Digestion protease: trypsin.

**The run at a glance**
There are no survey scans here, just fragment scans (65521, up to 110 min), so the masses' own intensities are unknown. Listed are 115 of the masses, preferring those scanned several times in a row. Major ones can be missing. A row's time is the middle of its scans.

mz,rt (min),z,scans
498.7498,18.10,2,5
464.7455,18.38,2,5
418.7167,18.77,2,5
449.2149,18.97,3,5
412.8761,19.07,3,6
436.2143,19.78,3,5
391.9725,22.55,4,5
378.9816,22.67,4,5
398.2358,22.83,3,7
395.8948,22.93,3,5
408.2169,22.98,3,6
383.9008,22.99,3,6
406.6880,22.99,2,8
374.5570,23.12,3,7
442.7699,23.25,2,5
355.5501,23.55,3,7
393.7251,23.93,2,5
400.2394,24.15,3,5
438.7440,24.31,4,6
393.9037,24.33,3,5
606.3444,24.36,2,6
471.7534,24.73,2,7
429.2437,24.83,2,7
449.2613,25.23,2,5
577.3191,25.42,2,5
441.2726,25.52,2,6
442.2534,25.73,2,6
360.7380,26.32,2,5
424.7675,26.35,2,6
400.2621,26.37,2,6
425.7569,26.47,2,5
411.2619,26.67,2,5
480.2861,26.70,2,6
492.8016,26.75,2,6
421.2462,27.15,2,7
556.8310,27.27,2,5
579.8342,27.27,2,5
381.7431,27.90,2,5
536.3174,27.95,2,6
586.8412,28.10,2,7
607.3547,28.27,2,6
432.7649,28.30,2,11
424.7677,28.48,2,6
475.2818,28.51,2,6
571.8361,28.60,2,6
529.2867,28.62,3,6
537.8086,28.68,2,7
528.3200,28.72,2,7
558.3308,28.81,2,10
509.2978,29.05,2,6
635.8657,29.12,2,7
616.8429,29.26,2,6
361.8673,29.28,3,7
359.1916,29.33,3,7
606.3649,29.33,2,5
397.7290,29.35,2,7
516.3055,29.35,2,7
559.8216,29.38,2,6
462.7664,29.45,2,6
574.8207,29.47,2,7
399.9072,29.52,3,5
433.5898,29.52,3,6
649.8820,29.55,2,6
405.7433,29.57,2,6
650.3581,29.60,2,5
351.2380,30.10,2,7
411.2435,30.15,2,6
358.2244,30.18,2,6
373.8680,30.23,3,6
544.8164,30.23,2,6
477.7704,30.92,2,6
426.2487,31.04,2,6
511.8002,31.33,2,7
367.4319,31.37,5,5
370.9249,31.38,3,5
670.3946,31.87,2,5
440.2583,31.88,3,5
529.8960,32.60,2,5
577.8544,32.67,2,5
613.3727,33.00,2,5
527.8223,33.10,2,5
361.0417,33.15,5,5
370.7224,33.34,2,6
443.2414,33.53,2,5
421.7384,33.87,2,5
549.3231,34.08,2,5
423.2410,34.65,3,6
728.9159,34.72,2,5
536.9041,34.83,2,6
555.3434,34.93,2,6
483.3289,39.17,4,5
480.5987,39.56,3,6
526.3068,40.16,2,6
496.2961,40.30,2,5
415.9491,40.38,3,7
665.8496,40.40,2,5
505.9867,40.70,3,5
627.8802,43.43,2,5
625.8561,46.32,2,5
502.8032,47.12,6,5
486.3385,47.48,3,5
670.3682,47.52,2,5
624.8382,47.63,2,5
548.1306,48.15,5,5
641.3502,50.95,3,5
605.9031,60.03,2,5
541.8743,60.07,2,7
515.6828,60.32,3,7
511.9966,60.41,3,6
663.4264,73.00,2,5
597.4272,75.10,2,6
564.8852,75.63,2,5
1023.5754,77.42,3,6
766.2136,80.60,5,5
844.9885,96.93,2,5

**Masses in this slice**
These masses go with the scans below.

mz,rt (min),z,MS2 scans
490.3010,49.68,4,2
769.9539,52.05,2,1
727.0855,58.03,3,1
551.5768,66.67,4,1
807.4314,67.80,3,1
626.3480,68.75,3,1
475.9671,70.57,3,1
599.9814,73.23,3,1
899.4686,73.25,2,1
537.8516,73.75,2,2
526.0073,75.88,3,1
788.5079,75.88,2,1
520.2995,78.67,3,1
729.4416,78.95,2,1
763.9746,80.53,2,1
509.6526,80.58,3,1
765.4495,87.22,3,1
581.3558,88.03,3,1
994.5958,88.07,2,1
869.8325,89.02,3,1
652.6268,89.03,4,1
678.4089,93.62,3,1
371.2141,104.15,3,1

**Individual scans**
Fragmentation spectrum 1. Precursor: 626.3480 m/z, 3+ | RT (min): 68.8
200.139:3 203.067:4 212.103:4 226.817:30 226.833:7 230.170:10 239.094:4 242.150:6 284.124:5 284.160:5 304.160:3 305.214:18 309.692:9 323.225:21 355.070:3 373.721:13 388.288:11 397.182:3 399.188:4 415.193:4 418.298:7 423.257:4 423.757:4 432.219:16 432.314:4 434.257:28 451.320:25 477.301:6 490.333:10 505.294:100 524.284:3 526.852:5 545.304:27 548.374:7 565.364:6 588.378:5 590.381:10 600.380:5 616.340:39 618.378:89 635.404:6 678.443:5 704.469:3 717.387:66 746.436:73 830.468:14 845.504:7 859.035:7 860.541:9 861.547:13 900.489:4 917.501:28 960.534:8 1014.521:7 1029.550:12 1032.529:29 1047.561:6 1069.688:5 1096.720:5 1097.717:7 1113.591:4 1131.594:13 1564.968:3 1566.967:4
Call: (+304.21)-EALQVDSLTAIQER (confidence 99%)
Peak annotations: 505.294 [b2] | 618.378 [b3] | 746.436 [b4] | 717.387 [y6] | 616.340 [y5] | 1032.529 [y9] | 917.501 [y8] | 434.257 [b1] | 545.304 [y4] | 305.214 [tag ion] | 432.219 [y3] | 830.468 [y7] | 1131.594 [y10] | 1029.550 [b7-H2O] | 590.381 [a3] | 960.534 [b6] | 845.504 [b5] | 1014.521 [y9-H2O] | 477.301 [a2] | 242.150 [int. LQ] | 1047.561 [b7] | 1113.591 [y10-H2O] | 415.193 [y3-NH3] | 203.067 [int. DS] | 304.160 [y2]

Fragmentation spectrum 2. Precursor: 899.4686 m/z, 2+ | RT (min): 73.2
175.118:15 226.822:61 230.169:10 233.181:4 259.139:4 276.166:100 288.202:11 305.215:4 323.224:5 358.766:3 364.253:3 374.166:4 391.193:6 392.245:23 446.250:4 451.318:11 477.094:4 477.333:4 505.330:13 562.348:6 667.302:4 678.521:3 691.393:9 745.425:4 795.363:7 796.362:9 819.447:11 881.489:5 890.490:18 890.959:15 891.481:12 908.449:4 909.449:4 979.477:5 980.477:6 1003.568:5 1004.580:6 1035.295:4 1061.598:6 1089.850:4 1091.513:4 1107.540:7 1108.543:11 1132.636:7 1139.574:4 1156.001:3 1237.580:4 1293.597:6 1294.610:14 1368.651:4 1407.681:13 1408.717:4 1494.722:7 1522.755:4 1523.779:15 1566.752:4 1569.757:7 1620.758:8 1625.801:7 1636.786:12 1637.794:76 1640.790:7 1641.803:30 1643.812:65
Call: (+304.21)-SLGEQALGAFEDTR (confidence 99%)
Peak annotations: 276.166 [y2] | 392.245 [b1] | 890.490 [b6] | 175.118 [y1] | 890.959 [p-NH3++] | 505.330 [b2] | 819.447 [b5] | 691.393 [b4] | 795.363 [y7] | 1107.540 [y10] | 562.348 [b3] | 980.477 [y9 isotope] | 1293.597 [y12] | 391.193 [y3] | 979.477 [y9] | 1003.568 [b7] | 305.215 [tag ion] | 259.139 [y2-NH3] | 909.449 [y8 isotope] | 374.166 [y3-NH3] | 477.333 [a2] | 1522.755 [b12] | 908.449 [y8] | 667.302 [y5] | 364.253 [a1]

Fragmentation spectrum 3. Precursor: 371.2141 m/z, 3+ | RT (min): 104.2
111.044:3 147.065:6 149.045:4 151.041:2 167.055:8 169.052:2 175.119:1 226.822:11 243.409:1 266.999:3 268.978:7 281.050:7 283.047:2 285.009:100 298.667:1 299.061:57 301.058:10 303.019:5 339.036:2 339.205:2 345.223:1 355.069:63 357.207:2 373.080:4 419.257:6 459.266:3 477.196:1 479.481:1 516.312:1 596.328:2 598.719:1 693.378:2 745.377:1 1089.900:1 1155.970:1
Call: (+304.21)-NPHNAVR (confidence 90%)
Peak annotations: 419.257 [b1] | 459.266 [y4] | 693.378 [y6] | 596.328 [y5] | 345.223 [y3] | 175.119 [y1] | 516.312 [b2] | 298.667 [y5++]

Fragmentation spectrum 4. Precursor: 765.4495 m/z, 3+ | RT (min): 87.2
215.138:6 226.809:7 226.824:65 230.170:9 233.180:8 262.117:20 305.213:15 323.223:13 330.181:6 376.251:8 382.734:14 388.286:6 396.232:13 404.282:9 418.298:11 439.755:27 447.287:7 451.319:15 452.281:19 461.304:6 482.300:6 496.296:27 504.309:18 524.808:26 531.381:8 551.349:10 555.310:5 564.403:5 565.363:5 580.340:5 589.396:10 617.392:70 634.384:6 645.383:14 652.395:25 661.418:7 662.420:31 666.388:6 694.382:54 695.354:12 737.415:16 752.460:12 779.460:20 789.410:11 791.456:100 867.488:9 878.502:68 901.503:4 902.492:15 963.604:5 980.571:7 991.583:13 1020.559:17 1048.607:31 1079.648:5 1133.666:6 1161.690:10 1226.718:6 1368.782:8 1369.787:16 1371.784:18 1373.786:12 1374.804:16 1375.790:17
Call: (+304.21)-AAGIFNIGLITQPK(+304.21)DQ (confidence 99%)
Peak annotations: 791.456 [y4] | 617.392 [b4] | 878.502 [b6] | 1048.607 [b8] | 504.309 [b3] | 1020.559 [y6] | 902.492 [y5-NH3] | 305.213 [tag ion] | 645.383 [int. PK(+304.21)D] | 396.232 [y4++] | 991.583 [b7] | 1161.690 [b9] | 589.396 [a4] | 376.251 [b1] | 447.287 [b2] | 901.503 [y5-H2O]

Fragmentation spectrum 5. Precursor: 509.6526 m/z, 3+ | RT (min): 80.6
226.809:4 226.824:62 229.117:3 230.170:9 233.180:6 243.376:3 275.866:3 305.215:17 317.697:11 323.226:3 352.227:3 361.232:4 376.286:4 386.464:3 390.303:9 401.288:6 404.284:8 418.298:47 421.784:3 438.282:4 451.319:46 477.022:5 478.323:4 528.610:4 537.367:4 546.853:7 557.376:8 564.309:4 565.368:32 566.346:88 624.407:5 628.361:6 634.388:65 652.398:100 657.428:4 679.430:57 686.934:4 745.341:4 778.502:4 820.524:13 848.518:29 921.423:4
Call: (+304.21)-LFSPVIDK(+304.21) (confidence 99%)
Peak annotations: 652.398 [b3] | 566.346 [y2] | 634.388 [b3-H2O] | 679.430 [y3] | 418.298 [b1] | 451.319 [y1] | 565.368 [b2] | 848.518 [b5] | 305.215 [tag ion] | 820.524 [a5] | 390.303 [a1] | 624.407 [a3] | 537.367 [a2] | 778.502 [y4] | 438.282 [y5++] | 229.117 [int. ID]

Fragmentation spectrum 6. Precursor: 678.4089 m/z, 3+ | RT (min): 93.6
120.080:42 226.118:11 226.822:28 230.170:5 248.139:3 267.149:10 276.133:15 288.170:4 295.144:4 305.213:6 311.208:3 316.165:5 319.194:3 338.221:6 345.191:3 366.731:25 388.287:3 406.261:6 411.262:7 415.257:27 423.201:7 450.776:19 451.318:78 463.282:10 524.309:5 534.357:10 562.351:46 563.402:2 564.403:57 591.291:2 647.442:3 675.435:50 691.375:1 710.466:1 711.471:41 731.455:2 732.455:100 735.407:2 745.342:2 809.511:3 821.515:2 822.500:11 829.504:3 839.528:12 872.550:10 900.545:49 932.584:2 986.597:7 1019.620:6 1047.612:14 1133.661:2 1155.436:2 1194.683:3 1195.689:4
Call: (+304.21)-TGVLGPAFFQFLK(+304.21) (confidence 99%)
Peak annotations: 732.455 [b5] | 451.318 [y1] | 564.403 [y2] | 675.435 [b4] | 900.545 [b7] | 562.351 [b3] | 120.080 [F immonium] | 711.471 [y3] | 276.133 [int. FQ] | 1047.612 [b8] | 839.528 [y4] | 822.500 [y4-NH3] | 226.118 [int. GPA] | 534.357 [a3] | 463.282 [b2] | 872.550 [a7] | 267.149 [int. FF-CO] | 423.201 [int. FFQ] | 986.597 [y5] | 305.213 [tag ion] | 406.261 [b1] | 1019.620 [a8] | 316.165 [int. PAF] | 295.144 [int. FF] | 1195.689 [b9 isotope] | 1194.683 [b9] | 248.139 [int. FQ-CO] | 647.442 [a4] | 829.504 [b6] | 1133.661 [y6] | 821.515 [y4-H2O] | 591.291 [int. PAFFQ]

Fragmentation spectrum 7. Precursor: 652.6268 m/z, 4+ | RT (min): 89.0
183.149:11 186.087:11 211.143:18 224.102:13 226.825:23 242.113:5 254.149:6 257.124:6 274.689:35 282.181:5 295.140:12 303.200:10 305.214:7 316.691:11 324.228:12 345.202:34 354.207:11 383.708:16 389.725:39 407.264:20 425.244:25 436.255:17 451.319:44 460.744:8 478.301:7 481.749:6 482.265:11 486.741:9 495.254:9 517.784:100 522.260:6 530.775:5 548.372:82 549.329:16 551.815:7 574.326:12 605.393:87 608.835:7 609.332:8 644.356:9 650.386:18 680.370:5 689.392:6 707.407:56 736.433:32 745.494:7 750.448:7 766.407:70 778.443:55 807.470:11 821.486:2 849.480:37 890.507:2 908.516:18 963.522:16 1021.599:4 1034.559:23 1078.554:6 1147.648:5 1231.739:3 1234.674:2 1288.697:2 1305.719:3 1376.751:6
Call: (+304.21)-MLTGAANAISAAPLITAMGPK(+304.21) (confidence 99%)
Peak annotations: 605.393 [y3] | 548.372 [y2] | 707.407 [b4] | 778.443 [b5] | 451.319 [y1] | 849.480 [b6] | 274.689 [y2++] | 736.433 [y4] | 1034.559 [b8] | 908.516 [y6] | 211.143 [int. PL] | 650.386 [b3] | 436.255 [b1] | 963.522 [b7] | 324.228 [int. PLI] | 186.087 [int. AN] | 807.470 [y5] | 183.149 [int. PL-CO] | 303.200 [y3++] | 750.448 [a5] | 305.214 [tag ion] | 257.124 [int. AAN] | 1376.751 [b12] | 689.392 [b4-H2O] | 282.181 [int. APL] | 1147.648 [b9] | 1021.599 [y7] | 1305.719 [b11] | 1231.739 [y9] | 1234.674 [b10] | 821.486 [a6] | 890.507 [y6-H2O] | 1288.697 [b11-NH3]

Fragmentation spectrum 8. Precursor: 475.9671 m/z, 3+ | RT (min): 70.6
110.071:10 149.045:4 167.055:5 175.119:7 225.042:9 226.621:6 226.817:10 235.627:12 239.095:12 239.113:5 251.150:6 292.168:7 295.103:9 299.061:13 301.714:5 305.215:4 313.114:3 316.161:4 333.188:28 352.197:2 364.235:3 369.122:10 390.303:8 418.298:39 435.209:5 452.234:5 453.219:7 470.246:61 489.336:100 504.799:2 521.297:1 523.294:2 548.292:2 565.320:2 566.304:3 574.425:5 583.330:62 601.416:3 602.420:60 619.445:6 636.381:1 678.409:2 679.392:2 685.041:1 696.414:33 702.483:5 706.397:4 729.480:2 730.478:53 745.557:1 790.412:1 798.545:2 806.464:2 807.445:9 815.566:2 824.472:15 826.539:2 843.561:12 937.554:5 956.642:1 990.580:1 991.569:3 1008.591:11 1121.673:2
Call: (+304.21)-IALQILHTGR (confidence 99%)
Peak annotations: 489.336 [b2] | 583.330 [y5] | 470.246 [y4] | 602.420 [b3] | 730.478 [b4] | 418.298 [b1] | 696.414 [y6] | 333.188 [y3] | 824.472 [y7] | 843.561 [b5] | 235.627 [y4++] | 1008.591 [y9] | 110.071 [H immonium] | 807.445 [y7-NH3] | 390.303 [a1] | 292.168 [y5++] | 453.219 [y4-NH3] | 175.119 [y1] | 226.621 [y4-H2O++] | 251.150 [int. LH] | 937.554 [y8] | 239.113 [int. HT] | 702.483 [a4] | 574.425 [a3] | 452.234 [y4-H2O] | 305.215 [tag ion] | 316.161 [y3-NH3] | 364.235 [int. ILH] | 991.569 [y9-NH3] | 566.304 [y5-NH3] | 352.197 [int. LHT] | 565.320 [y5-H2O] | 678.409 [y6-H2O] | 815.566 [a5] | 679.392 [y6-NH3] | 806.464 [y7-H2O] | 826.539 [b5-NH3] | 504.799 [y9++] | 956.642 [b6] | 990.580 [y9-H2O]

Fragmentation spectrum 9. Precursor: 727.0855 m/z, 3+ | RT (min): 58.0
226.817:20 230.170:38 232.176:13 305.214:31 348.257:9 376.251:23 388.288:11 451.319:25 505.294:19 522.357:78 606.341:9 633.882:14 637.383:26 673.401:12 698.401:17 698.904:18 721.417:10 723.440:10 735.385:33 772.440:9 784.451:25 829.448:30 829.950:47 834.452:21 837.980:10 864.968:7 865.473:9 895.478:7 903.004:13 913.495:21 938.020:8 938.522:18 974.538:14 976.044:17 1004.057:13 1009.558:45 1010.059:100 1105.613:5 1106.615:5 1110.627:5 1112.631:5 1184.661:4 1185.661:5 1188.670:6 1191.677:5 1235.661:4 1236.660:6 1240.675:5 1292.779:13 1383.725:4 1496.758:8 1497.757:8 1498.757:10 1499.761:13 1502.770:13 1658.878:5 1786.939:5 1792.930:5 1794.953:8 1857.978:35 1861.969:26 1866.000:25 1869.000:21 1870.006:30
Call: (+304.21)-AETEVK(+304.21)EFDAK(+304.21) (confidence 99%)
Peak annotations: 522.357 [y2] | 829.950 [b9++ isotope] | 735.385 [b4] | 305.214 [tag ion] | 829.448 [b9++] | 637.383 [y3] | 451.319 [y1] | 784.451 [y4] | 376.251 [b1] | 913.495 [y5] | 834.452 [b5] | 505.294 [b2] | 698.904 [b7++ isotope] | 698.401 [b7++] | 633.882 [b6++] | 673.401 [y6++] | 837.980 [y9++] | 606.341 [b3] | 865.473 [b10++ isotope] | 348.257 [a1] | 864.968 [b10++] | 895.478 [y5-H2O]

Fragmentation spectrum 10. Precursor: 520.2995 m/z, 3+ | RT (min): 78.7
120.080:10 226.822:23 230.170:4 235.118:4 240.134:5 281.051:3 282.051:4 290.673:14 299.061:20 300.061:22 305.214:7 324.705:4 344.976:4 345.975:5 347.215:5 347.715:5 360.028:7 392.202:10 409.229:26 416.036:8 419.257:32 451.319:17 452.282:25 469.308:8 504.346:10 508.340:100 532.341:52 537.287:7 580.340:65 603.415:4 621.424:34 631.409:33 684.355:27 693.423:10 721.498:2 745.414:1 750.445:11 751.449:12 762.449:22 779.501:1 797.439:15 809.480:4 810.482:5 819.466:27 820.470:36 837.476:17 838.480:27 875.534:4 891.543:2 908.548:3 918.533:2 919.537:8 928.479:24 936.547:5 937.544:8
Call: (+304.21)-NLVMLFQPHR (confidence 99%)
Peak annotations: 532.341 [b2] | 631.409 [b3] | 419.257 [b1] | 684.355 [y5] | 409.229 [y3] | 928.479 [y7] | 762.449 [b4] | 797.439 [y6] | 392.202 [y3-NH3] | 120.080 [F immonium] | 504.346 [a2] | 305.214 [tag ion] | 537.287 [y4] | 603.415 [a3] | 875.534 [b5]
Apparently also in the isolation window: (+304.21)-FQIGSVIGK(+304.21) (3+, m/z 519.66): 451.319 [y1] | 508.340 [y2] | 580.340 [b2] | 621.424 [y3] | 693.423 [b3] | 750.445 [b4] | 837.476 [b5] | 936.547 [b6]

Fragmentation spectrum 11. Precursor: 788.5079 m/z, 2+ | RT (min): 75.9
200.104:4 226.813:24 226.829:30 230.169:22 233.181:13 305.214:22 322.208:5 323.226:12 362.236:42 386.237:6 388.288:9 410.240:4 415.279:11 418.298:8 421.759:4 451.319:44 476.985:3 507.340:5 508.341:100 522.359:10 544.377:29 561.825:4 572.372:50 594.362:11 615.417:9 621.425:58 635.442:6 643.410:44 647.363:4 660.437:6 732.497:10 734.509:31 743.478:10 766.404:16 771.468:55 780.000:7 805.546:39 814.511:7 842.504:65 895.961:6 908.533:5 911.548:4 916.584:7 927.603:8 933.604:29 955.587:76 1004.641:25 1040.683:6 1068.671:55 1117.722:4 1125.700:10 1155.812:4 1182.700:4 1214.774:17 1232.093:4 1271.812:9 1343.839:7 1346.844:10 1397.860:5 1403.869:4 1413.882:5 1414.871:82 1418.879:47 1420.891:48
Call: (+304.21)-QLPQAVIAK(+304.21) (confidence 90%)
Peak annotations: 842.504 [b5] | 771.468 [b4] | 572.372 [y8++] | 643.410 [b3] | 451.319 [y1] | 805.546 [y5] | 734.509 [y4] | 933.604 [y6] | 305.214 [tag ion] | 1125.700 [b8] | 522.359 [y2] | 743.478 [a4] | 615.417 [a3] | 916.584 [y6-NH3] | 780.000 [p-NH3++] | 814.511 [a5] | 635.442 [y3] | 410.240 [int. LPQA]

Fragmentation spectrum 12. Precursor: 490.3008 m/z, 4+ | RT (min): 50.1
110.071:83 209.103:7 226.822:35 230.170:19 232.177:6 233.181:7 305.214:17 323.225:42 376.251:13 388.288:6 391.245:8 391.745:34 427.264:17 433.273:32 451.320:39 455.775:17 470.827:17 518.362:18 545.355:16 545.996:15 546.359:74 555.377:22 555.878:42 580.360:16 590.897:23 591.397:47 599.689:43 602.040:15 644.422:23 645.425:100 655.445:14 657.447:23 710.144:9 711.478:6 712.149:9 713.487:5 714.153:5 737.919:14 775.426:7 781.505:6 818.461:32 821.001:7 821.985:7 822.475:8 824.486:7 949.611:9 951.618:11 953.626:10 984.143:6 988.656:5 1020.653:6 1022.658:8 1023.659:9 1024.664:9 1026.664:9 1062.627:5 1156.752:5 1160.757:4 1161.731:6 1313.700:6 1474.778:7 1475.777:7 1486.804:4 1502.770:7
Call: no confident match

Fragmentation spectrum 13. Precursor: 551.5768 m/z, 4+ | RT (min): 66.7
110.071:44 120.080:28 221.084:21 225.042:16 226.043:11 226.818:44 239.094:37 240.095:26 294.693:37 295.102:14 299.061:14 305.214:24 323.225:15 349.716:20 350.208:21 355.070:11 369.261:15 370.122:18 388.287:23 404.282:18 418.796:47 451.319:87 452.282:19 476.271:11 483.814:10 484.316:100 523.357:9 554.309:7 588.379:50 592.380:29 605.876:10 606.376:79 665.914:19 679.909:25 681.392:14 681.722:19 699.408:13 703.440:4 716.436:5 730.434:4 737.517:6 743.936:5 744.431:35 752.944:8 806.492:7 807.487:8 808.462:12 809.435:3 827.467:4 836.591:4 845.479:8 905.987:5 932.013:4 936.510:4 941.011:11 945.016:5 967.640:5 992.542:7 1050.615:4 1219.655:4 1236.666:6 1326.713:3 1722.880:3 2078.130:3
Call: (+304.21)-K(+304.21)VMPFFEQHK(+304.21) (confidence 99%)
Peak annotations: 484.316 [b3++] | 451.319 [y1] | 606.376 [b5++] | 588.379 [y2] | 418.796 [b2++] | 110.071 [H immonium] | 294.693 [y2++] | 744.431 [b7++] | 120.080 [F immonium] | 679.909 [b6++] | 305.214 [tag ion] | 350.208 [y3-NH3++] | 369.261 [b1++] | 699.408 [y3-NH3] | 808.462 [b8++] | 845.479 [y4] | 992.542 [y5] | 737.517 [b1] | 1236.666 [y7] | 716.436 [y3] | 827.467 [y4-H2O] | 836.591 [b2]

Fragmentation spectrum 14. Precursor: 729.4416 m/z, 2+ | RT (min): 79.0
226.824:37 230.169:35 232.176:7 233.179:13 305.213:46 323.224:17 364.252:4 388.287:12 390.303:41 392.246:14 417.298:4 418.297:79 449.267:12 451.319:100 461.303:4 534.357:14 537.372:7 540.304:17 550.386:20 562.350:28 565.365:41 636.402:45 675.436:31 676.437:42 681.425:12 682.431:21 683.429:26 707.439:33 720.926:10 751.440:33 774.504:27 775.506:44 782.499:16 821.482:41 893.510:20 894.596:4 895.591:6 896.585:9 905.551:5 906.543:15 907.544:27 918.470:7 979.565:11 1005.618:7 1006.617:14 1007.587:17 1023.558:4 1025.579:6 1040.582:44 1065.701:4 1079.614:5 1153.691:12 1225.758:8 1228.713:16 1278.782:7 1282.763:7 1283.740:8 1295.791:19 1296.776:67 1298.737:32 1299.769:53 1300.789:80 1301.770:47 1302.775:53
Call: (+304.21)-IFAANWK(+304.21) (confidence 95%)
Peak annotations: 451.319 [y1] | 418.297 [b1] | 305.213 [tag ion] | 636.402 [b3] | 1040.582 [y6] | 565.365 [b2] | 821.482 [b5] | 390.303 [a1] | 751.440 [y3] | 707.439 [b4] | 893.510 [y5] | 720.926 [p-NH3++] | 537.372 [a2] | 1023.558 [y6-NH3]
Apparently also in the isolation window: (+304.21)-SGLLVMVK(+304.21) (2+, m/z 727.96): 449.267 [b2] | 550.386 [y2] | 562.350 [b3] | 675.436 [b4] | 681.425 [y3] | 774.504 [b5]

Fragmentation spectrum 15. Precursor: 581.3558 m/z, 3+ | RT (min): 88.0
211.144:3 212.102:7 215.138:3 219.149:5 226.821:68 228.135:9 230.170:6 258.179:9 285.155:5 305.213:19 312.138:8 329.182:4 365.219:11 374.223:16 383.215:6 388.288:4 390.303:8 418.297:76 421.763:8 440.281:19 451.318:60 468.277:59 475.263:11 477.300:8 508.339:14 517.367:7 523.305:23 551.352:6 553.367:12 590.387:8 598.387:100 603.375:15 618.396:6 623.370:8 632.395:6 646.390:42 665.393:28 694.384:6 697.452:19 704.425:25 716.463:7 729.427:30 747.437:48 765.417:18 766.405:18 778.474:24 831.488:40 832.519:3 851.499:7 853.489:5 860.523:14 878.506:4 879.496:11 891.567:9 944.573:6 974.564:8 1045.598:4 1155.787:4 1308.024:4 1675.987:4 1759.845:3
Call: (+304.21)-LPMTLNAVFK(+304.21) (confidence 99%)
Peak annotations: 598.387 [y2] | 418.297 [b1] | 451.318 [y1] | 747.437 [b4] | 646.390 [b3] | 729.427 [b4-H2O] | 305.213 [tag ion] | 697.452 [y3] | 860.523 [b5] | 228.135 [int. LN] | 390.303 [a1] | 974.564 [b6] | 618.396 [a3] | 285.155 [int. NAV] | 329.182 [int. TLN] | 1045.598 [b7] | 215.138 [int. TL]

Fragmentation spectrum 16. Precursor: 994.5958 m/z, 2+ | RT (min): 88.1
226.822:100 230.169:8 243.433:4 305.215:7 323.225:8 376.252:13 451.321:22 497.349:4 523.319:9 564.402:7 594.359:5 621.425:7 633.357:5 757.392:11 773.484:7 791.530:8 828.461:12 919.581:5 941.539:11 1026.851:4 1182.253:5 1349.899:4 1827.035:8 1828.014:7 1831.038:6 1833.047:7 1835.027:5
Call: (+304.21)-AFAAYLQQGLGLK(+304.21) (confidence 99%)
Peak annotations: 451.321 [y1] | 376.252 [b1] | 828.461 [b5] | 941.539 [b6] | 523.319 [b2] | 791.530 [y5] | 564.402 [y2] | 305.215 [tag ion] | 621.425 [y3] | 594.359 [b3] | 919.581 [y6]

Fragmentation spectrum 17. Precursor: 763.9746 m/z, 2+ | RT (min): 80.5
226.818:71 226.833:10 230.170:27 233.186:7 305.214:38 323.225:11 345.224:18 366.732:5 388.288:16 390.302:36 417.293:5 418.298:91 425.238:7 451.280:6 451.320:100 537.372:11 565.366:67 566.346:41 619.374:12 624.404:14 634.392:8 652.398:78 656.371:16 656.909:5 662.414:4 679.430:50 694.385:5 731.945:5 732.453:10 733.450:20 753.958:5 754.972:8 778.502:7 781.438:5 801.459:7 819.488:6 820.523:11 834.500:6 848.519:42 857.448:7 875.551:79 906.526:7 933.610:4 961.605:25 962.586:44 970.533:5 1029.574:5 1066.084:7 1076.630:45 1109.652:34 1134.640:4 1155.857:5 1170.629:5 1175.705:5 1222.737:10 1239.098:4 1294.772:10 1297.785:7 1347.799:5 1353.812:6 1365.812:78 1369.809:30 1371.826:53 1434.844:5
The same neutral mass as scan 5, at another charge and at about the same time. Recurring here: scan 5's b1, b2, b3, b5, y1, y2, y3 and y4.
Call: (+304.21)-LFSPVIDK(+304.21) (confidence 99%)
Peak annotations: 451.320 [y1] | 418.298 [b1] | 875.551 [y5] | 652.398 [b3] | 565.366 [b2] | 679.430 [y3] | 1076.630 [b7] | 962.586 [y6] | 848.519 [b5] | 566.346 [y2] | 305.214 [tag ion] | 390.302 [a1] | 1109.652 [y7] | 961.605 [b6] | 624.404 [a3] | 820.523 [a5] | 537.372 [a2] | 634.392 [b3-H2O] | 754.972 [p-H2O++] | 425.238 [int. PVID] | 778.502 [y4] | 933.610 [a6]

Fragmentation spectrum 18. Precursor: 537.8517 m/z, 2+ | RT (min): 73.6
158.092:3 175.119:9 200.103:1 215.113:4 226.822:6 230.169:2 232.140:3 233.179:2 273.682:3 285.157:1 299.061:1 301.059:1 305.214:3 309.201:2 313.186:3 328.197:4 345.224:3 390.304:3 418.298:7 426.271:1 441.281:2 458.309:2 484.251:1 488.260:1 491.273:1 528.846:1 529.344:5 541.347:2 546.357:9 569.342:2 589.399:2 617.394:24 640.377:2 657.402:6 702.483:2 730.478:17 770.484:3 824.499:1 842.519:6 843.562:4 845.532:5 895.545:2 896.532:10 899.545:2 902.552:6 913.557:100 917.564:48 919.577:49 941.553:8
Call: (+304.21)-LQALLGR (confidence 99%)
Peak annotations: 617.394 [b3] | 730.478 [b4] | 546.357 [b2] | 175.119 [y1] | 418.298 [b1] | 657.402 [y6] | 529.344 [y5] | 328.197 [y3-NH3] | 843.562 [b5] | 215.113 [y2-NH3] | 158.092 [y1-NH3] | 313.186 [int. QAL] | 232.140 [y2] | 305.214 [tag ion] | 345.224 [y3] | 390.304 [a1] | 702.483 [a4] | 458.309 [y4] | 589.399 [a3] | 640.377 [y6-NH3] | 441.281 [y4-NH3] | 528.846 [p-H2O++] | 426.271 [int. QALL]

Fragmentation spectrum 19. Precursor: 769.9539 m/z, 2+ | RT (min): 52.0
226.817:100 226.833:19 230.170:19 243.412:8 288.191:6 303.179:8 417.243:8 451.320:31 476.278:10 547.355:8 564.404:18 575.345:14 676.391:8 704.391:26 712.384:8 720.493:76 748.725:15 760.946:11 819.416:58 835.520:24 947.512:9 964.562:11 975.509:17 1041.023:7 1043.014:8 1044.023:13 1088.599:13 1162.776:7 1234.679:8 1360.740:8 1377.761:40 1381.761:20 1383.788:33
Call: (+304.21)-GNVEN(+0.98)GVLK(+304.21) (confidence 99%)
Peak annotations: 720.493 [y4] | 819.416 [b5] | 451.320 [y1] | 704.391 [b4] | 835.520 [y5] | 564.404 [y2] | 975.509 [b7] | 575.345 [b3] | 1088.599 [b8] | 964.562 [y6] | 760.946 [p-H2O++] | 476.278 [b2] | 947.512 [a7] | 547.355 [a3] | 676.391 [a4]

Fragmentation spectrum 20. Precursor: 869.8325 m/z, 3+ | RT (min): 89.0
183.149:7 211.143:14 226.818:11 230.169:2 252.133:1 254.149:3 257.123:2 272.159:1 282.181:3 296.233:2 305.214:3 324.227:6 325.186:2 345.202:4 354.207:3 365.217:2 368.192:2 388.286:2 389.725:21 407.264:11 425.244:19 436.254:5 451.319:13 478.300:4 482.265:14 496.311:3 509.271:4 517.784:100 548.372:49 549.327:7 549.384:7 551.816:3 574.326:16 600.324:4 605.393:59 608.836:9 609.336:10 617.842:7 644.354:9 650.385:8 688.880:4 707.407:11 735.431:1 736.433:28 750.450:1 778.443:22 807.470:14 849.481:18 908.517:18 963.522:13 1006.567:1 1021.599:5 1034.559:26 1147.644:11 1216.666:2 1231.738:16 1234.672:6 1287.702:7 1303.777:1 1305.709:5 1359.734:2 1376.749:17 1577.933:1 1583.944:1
The same neutral mass as scan 7, in a different charge state and at about the same time. Shared peaks include scan 7's y1, y2, y3, y4, y5, y6, y7 and y9.
Call: (+304.21)-MLTGAANAISAAPLITAMGPK(+304.21) (confidence 99%)
Peak annotations: 605.393 [y3] | 548.372 [y2] | 736.433 [y4] | 1034.559 [b8] | 778.443 [b5] | 849.481 [b6] | 908.517 [y6] | 1376.749 [b12] | 1231.738 [y9] | 211.143 [int. PL] | 807.470 [y5] | 963.522 [b7] | 451.319 [y1] | 1147.644 [b9] | 707.407 [b4] | 650.385 [b3] | 183.149 [int. PL-CO] | 1287.702 [b11-H2O] | 324.227 [int. PLI] | 1234.672 [b10] | 1305.709 [b11] | 436.254 [b1] | 1021.599 [y7] | 254.149 [int. LTG-H2O] | 496.311 [int. PLITA] | 282.181 [int. APL] | 305.214 [tag ion] | 1216.666 [b10-H2O] | 257.123 [int. AAN] | 1359.734 [b12-NH3] | 1006.567 [a8] | 750.450 [a5] | 272.159 [int. LTG]

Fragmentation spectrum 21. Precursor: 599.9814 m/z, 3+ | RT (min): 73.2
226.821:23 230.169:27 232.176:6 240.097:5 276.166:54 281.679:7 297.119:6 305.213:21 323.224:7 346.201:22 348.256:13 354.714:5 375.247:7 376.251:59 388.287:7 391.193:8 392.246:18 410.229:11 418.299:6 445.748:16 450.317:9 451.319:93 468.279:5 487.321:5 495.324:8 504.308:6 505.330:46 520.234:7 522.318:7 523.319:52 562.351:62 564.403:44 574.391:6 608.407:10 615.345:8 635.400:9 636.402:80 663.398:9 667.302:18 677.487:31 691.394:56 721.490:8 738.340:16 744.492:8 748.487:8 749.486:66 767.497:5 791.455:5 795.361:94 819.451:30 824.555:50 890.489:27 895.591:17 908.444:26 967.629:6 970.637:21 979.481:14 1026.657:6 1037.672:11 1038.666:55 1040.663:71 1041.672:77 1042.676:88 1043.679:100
The same neutral mass as scan 2, in a different charge state and at about the same time. Recurring here: scan 2's b5, b6, y2, y3, y5, y7, y8 and y9.
Call: (+304.21)-SLGEQALGAFEDTR (confidence 99%)
Peak annotations: 795.361 [y7] | 562.351 [b3] | 691.394 [b4] | 276.166 [y2] | 505.330 [b2] | 819.451 [b5] | 890.489 [b6] | 908.444 [y8] | 305.213 [tag ion] | 667.302 [y5] | 392.246 [b1] | 738.340 [y6] | 979.481 [y9] | 663.398 [a4] | 391.193 [y3] | 520.234 [y4] | 487.321 [b2-H2O] | 791.455 [a5]

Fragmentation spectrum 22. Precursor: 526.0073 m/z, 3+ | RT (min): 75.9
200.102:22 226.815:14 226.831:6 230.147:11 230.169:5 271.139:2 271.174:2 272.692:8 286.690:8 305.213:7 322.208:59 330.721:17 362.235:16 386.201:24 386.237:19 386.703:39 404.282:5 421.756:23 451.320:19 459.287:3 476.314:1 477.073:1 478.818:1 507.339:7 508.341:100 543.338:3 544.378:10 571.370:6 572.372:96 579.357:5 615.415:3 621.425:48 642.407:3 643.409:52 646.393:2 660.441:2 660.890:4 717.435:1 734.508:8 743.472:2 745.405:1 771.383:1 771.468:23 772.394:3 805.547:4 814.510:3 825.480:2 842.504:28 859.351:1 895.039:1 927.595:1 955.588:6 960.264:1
Call: (+304.21)-QLPQAIVAK(+304.21) (confidence 45%); alternatively (+304.21)-QLPQAVIAK(+304.21) (confidence 20%)
The peaks leave doubt about the order of one residue pair.
Peak annotations (top candidate): 572.372 [y8++] | 643.409 [b3] | 621.425 [y3] | 842.504 [b5] | 771.468 [b4] | 451.320 [y1] | 734.508 [y4] | 305.213 [tag ion] | 955.588 [b6] | 805.547 [y5] | 615.415 [a3] | 814.510 [a5] | 825.480 [b5-NH3] | 743.472 [a4] | 927.595 [a6]

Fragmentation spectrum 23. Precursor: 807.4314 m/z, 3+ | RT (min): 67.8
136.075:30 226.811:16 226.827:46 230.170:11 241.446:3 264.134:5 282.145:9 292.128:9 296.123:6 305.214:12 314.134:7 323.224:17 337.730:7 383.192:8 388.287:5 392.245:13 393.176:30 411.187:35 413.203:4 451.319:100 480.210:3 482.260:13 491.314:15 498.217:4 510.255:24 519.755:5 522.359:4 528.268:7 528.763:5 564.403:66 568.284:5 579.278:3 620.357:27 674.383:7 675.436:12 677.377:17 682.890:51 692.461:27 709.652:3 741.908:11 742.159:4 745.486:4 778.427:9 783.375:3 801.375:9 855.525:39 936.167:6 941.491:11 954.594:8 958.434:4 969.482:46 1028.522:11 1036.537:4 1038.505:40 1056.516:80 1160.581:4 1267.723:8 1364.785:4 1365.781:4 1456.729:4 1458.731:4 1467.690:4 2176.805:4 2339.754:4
Call: (+304.21)-SVEGEYSPPSEVYQIK(+304.21) (confidence 99%)
Peak annotations: 451.319 [y1] | 1056.516 [b7] | 564.403 [y2] | 682.890 [y9++] | 969.482 [b6] | 1038.505 [b7-H2O] | 855.525 [y4] | 411.187 [int. PPSE] | 136.075 [Y immonium] | 692.461 [y3] | 620.357 [b3] | 510.255 [int. PPSEV] | 677.377 [b4] | 491.314 [b2] | 392.245 [b1] | 675.436 [y3-NH3] | 305.214 [tag ion] | 941.491 [a6] | 1028.522 [a7] | 292.128 [int. YQ] | 282.145 [int. SPP] | 1267.723 [y8] | 954.594 [y5] | 674.383 [y9-NH3++] | 314.134 [int. PSE] | 296.123 [int. PSE-H2O] | 264.134 [int. YQ-CO] | 413.203 [int. PSEV]

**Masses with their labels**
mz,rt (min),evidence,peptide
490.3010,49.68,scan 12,unknown
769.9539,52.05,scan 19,(+304.21)-GNVEN(+0.98)GVLK(+304.21)
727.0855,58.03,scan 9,(+304.21)-AETEVK(+304.21)EFDAK(+304.21)
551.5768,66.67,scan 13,(+304.21)-K(+304.21)VMPFFEQHK(+304.21)
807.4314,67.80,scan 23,(+304.21)-SVEGEYSPPSEVYQIK(+304.21)
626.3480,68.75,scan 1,(+304.21)-EALQVDSLTAIQER
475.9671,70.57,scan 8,(+304.21)-IALQILHTGR
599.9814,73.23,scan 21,(+304.21)-SLGEQALGAFEDTR
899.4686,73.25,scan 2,(+304.21)-SLGEQALGAFEDTR
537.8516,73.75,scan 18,(+304.21)-LQALLGR
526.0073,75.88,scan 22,(+304.21)-QLPQAIVAK(+304.21) (only a guess)
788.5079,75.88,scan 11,(+304.21)-QLPQAVIAK(+304.21)
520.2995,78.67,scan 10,(+304.21)-NLVMLFQPHR
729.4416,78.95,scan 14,(+304.21)-IFAANWK(+304.21)
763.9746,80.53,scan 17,(+304.21)-LFSPVIDK(+304.21)
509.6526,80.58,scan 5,(+304.21)-LFSPVIDK(+304.21)
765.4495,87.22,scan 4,(+304.21)-AAGIFNIGLITQPK(+304.21)DQ
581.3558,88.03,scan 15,(+304.21)-LPMTLNAVFK(+304.21)
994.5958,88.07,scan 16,(+304.21)-AFAAYLQQGLGLK(+304.21)
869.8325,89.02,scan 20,(+304.21)-MLTGAANAISAAPLITAMGPK(+304.21)
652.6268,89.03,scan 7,(+304.21)-MLTGAANAISAAPLITAMGPK(+304.21)
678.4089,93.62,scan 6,(+304.21)-TGVLGPAFFQFLK(+304.21)
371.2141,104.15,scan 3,(+304.21)-NPHNAVR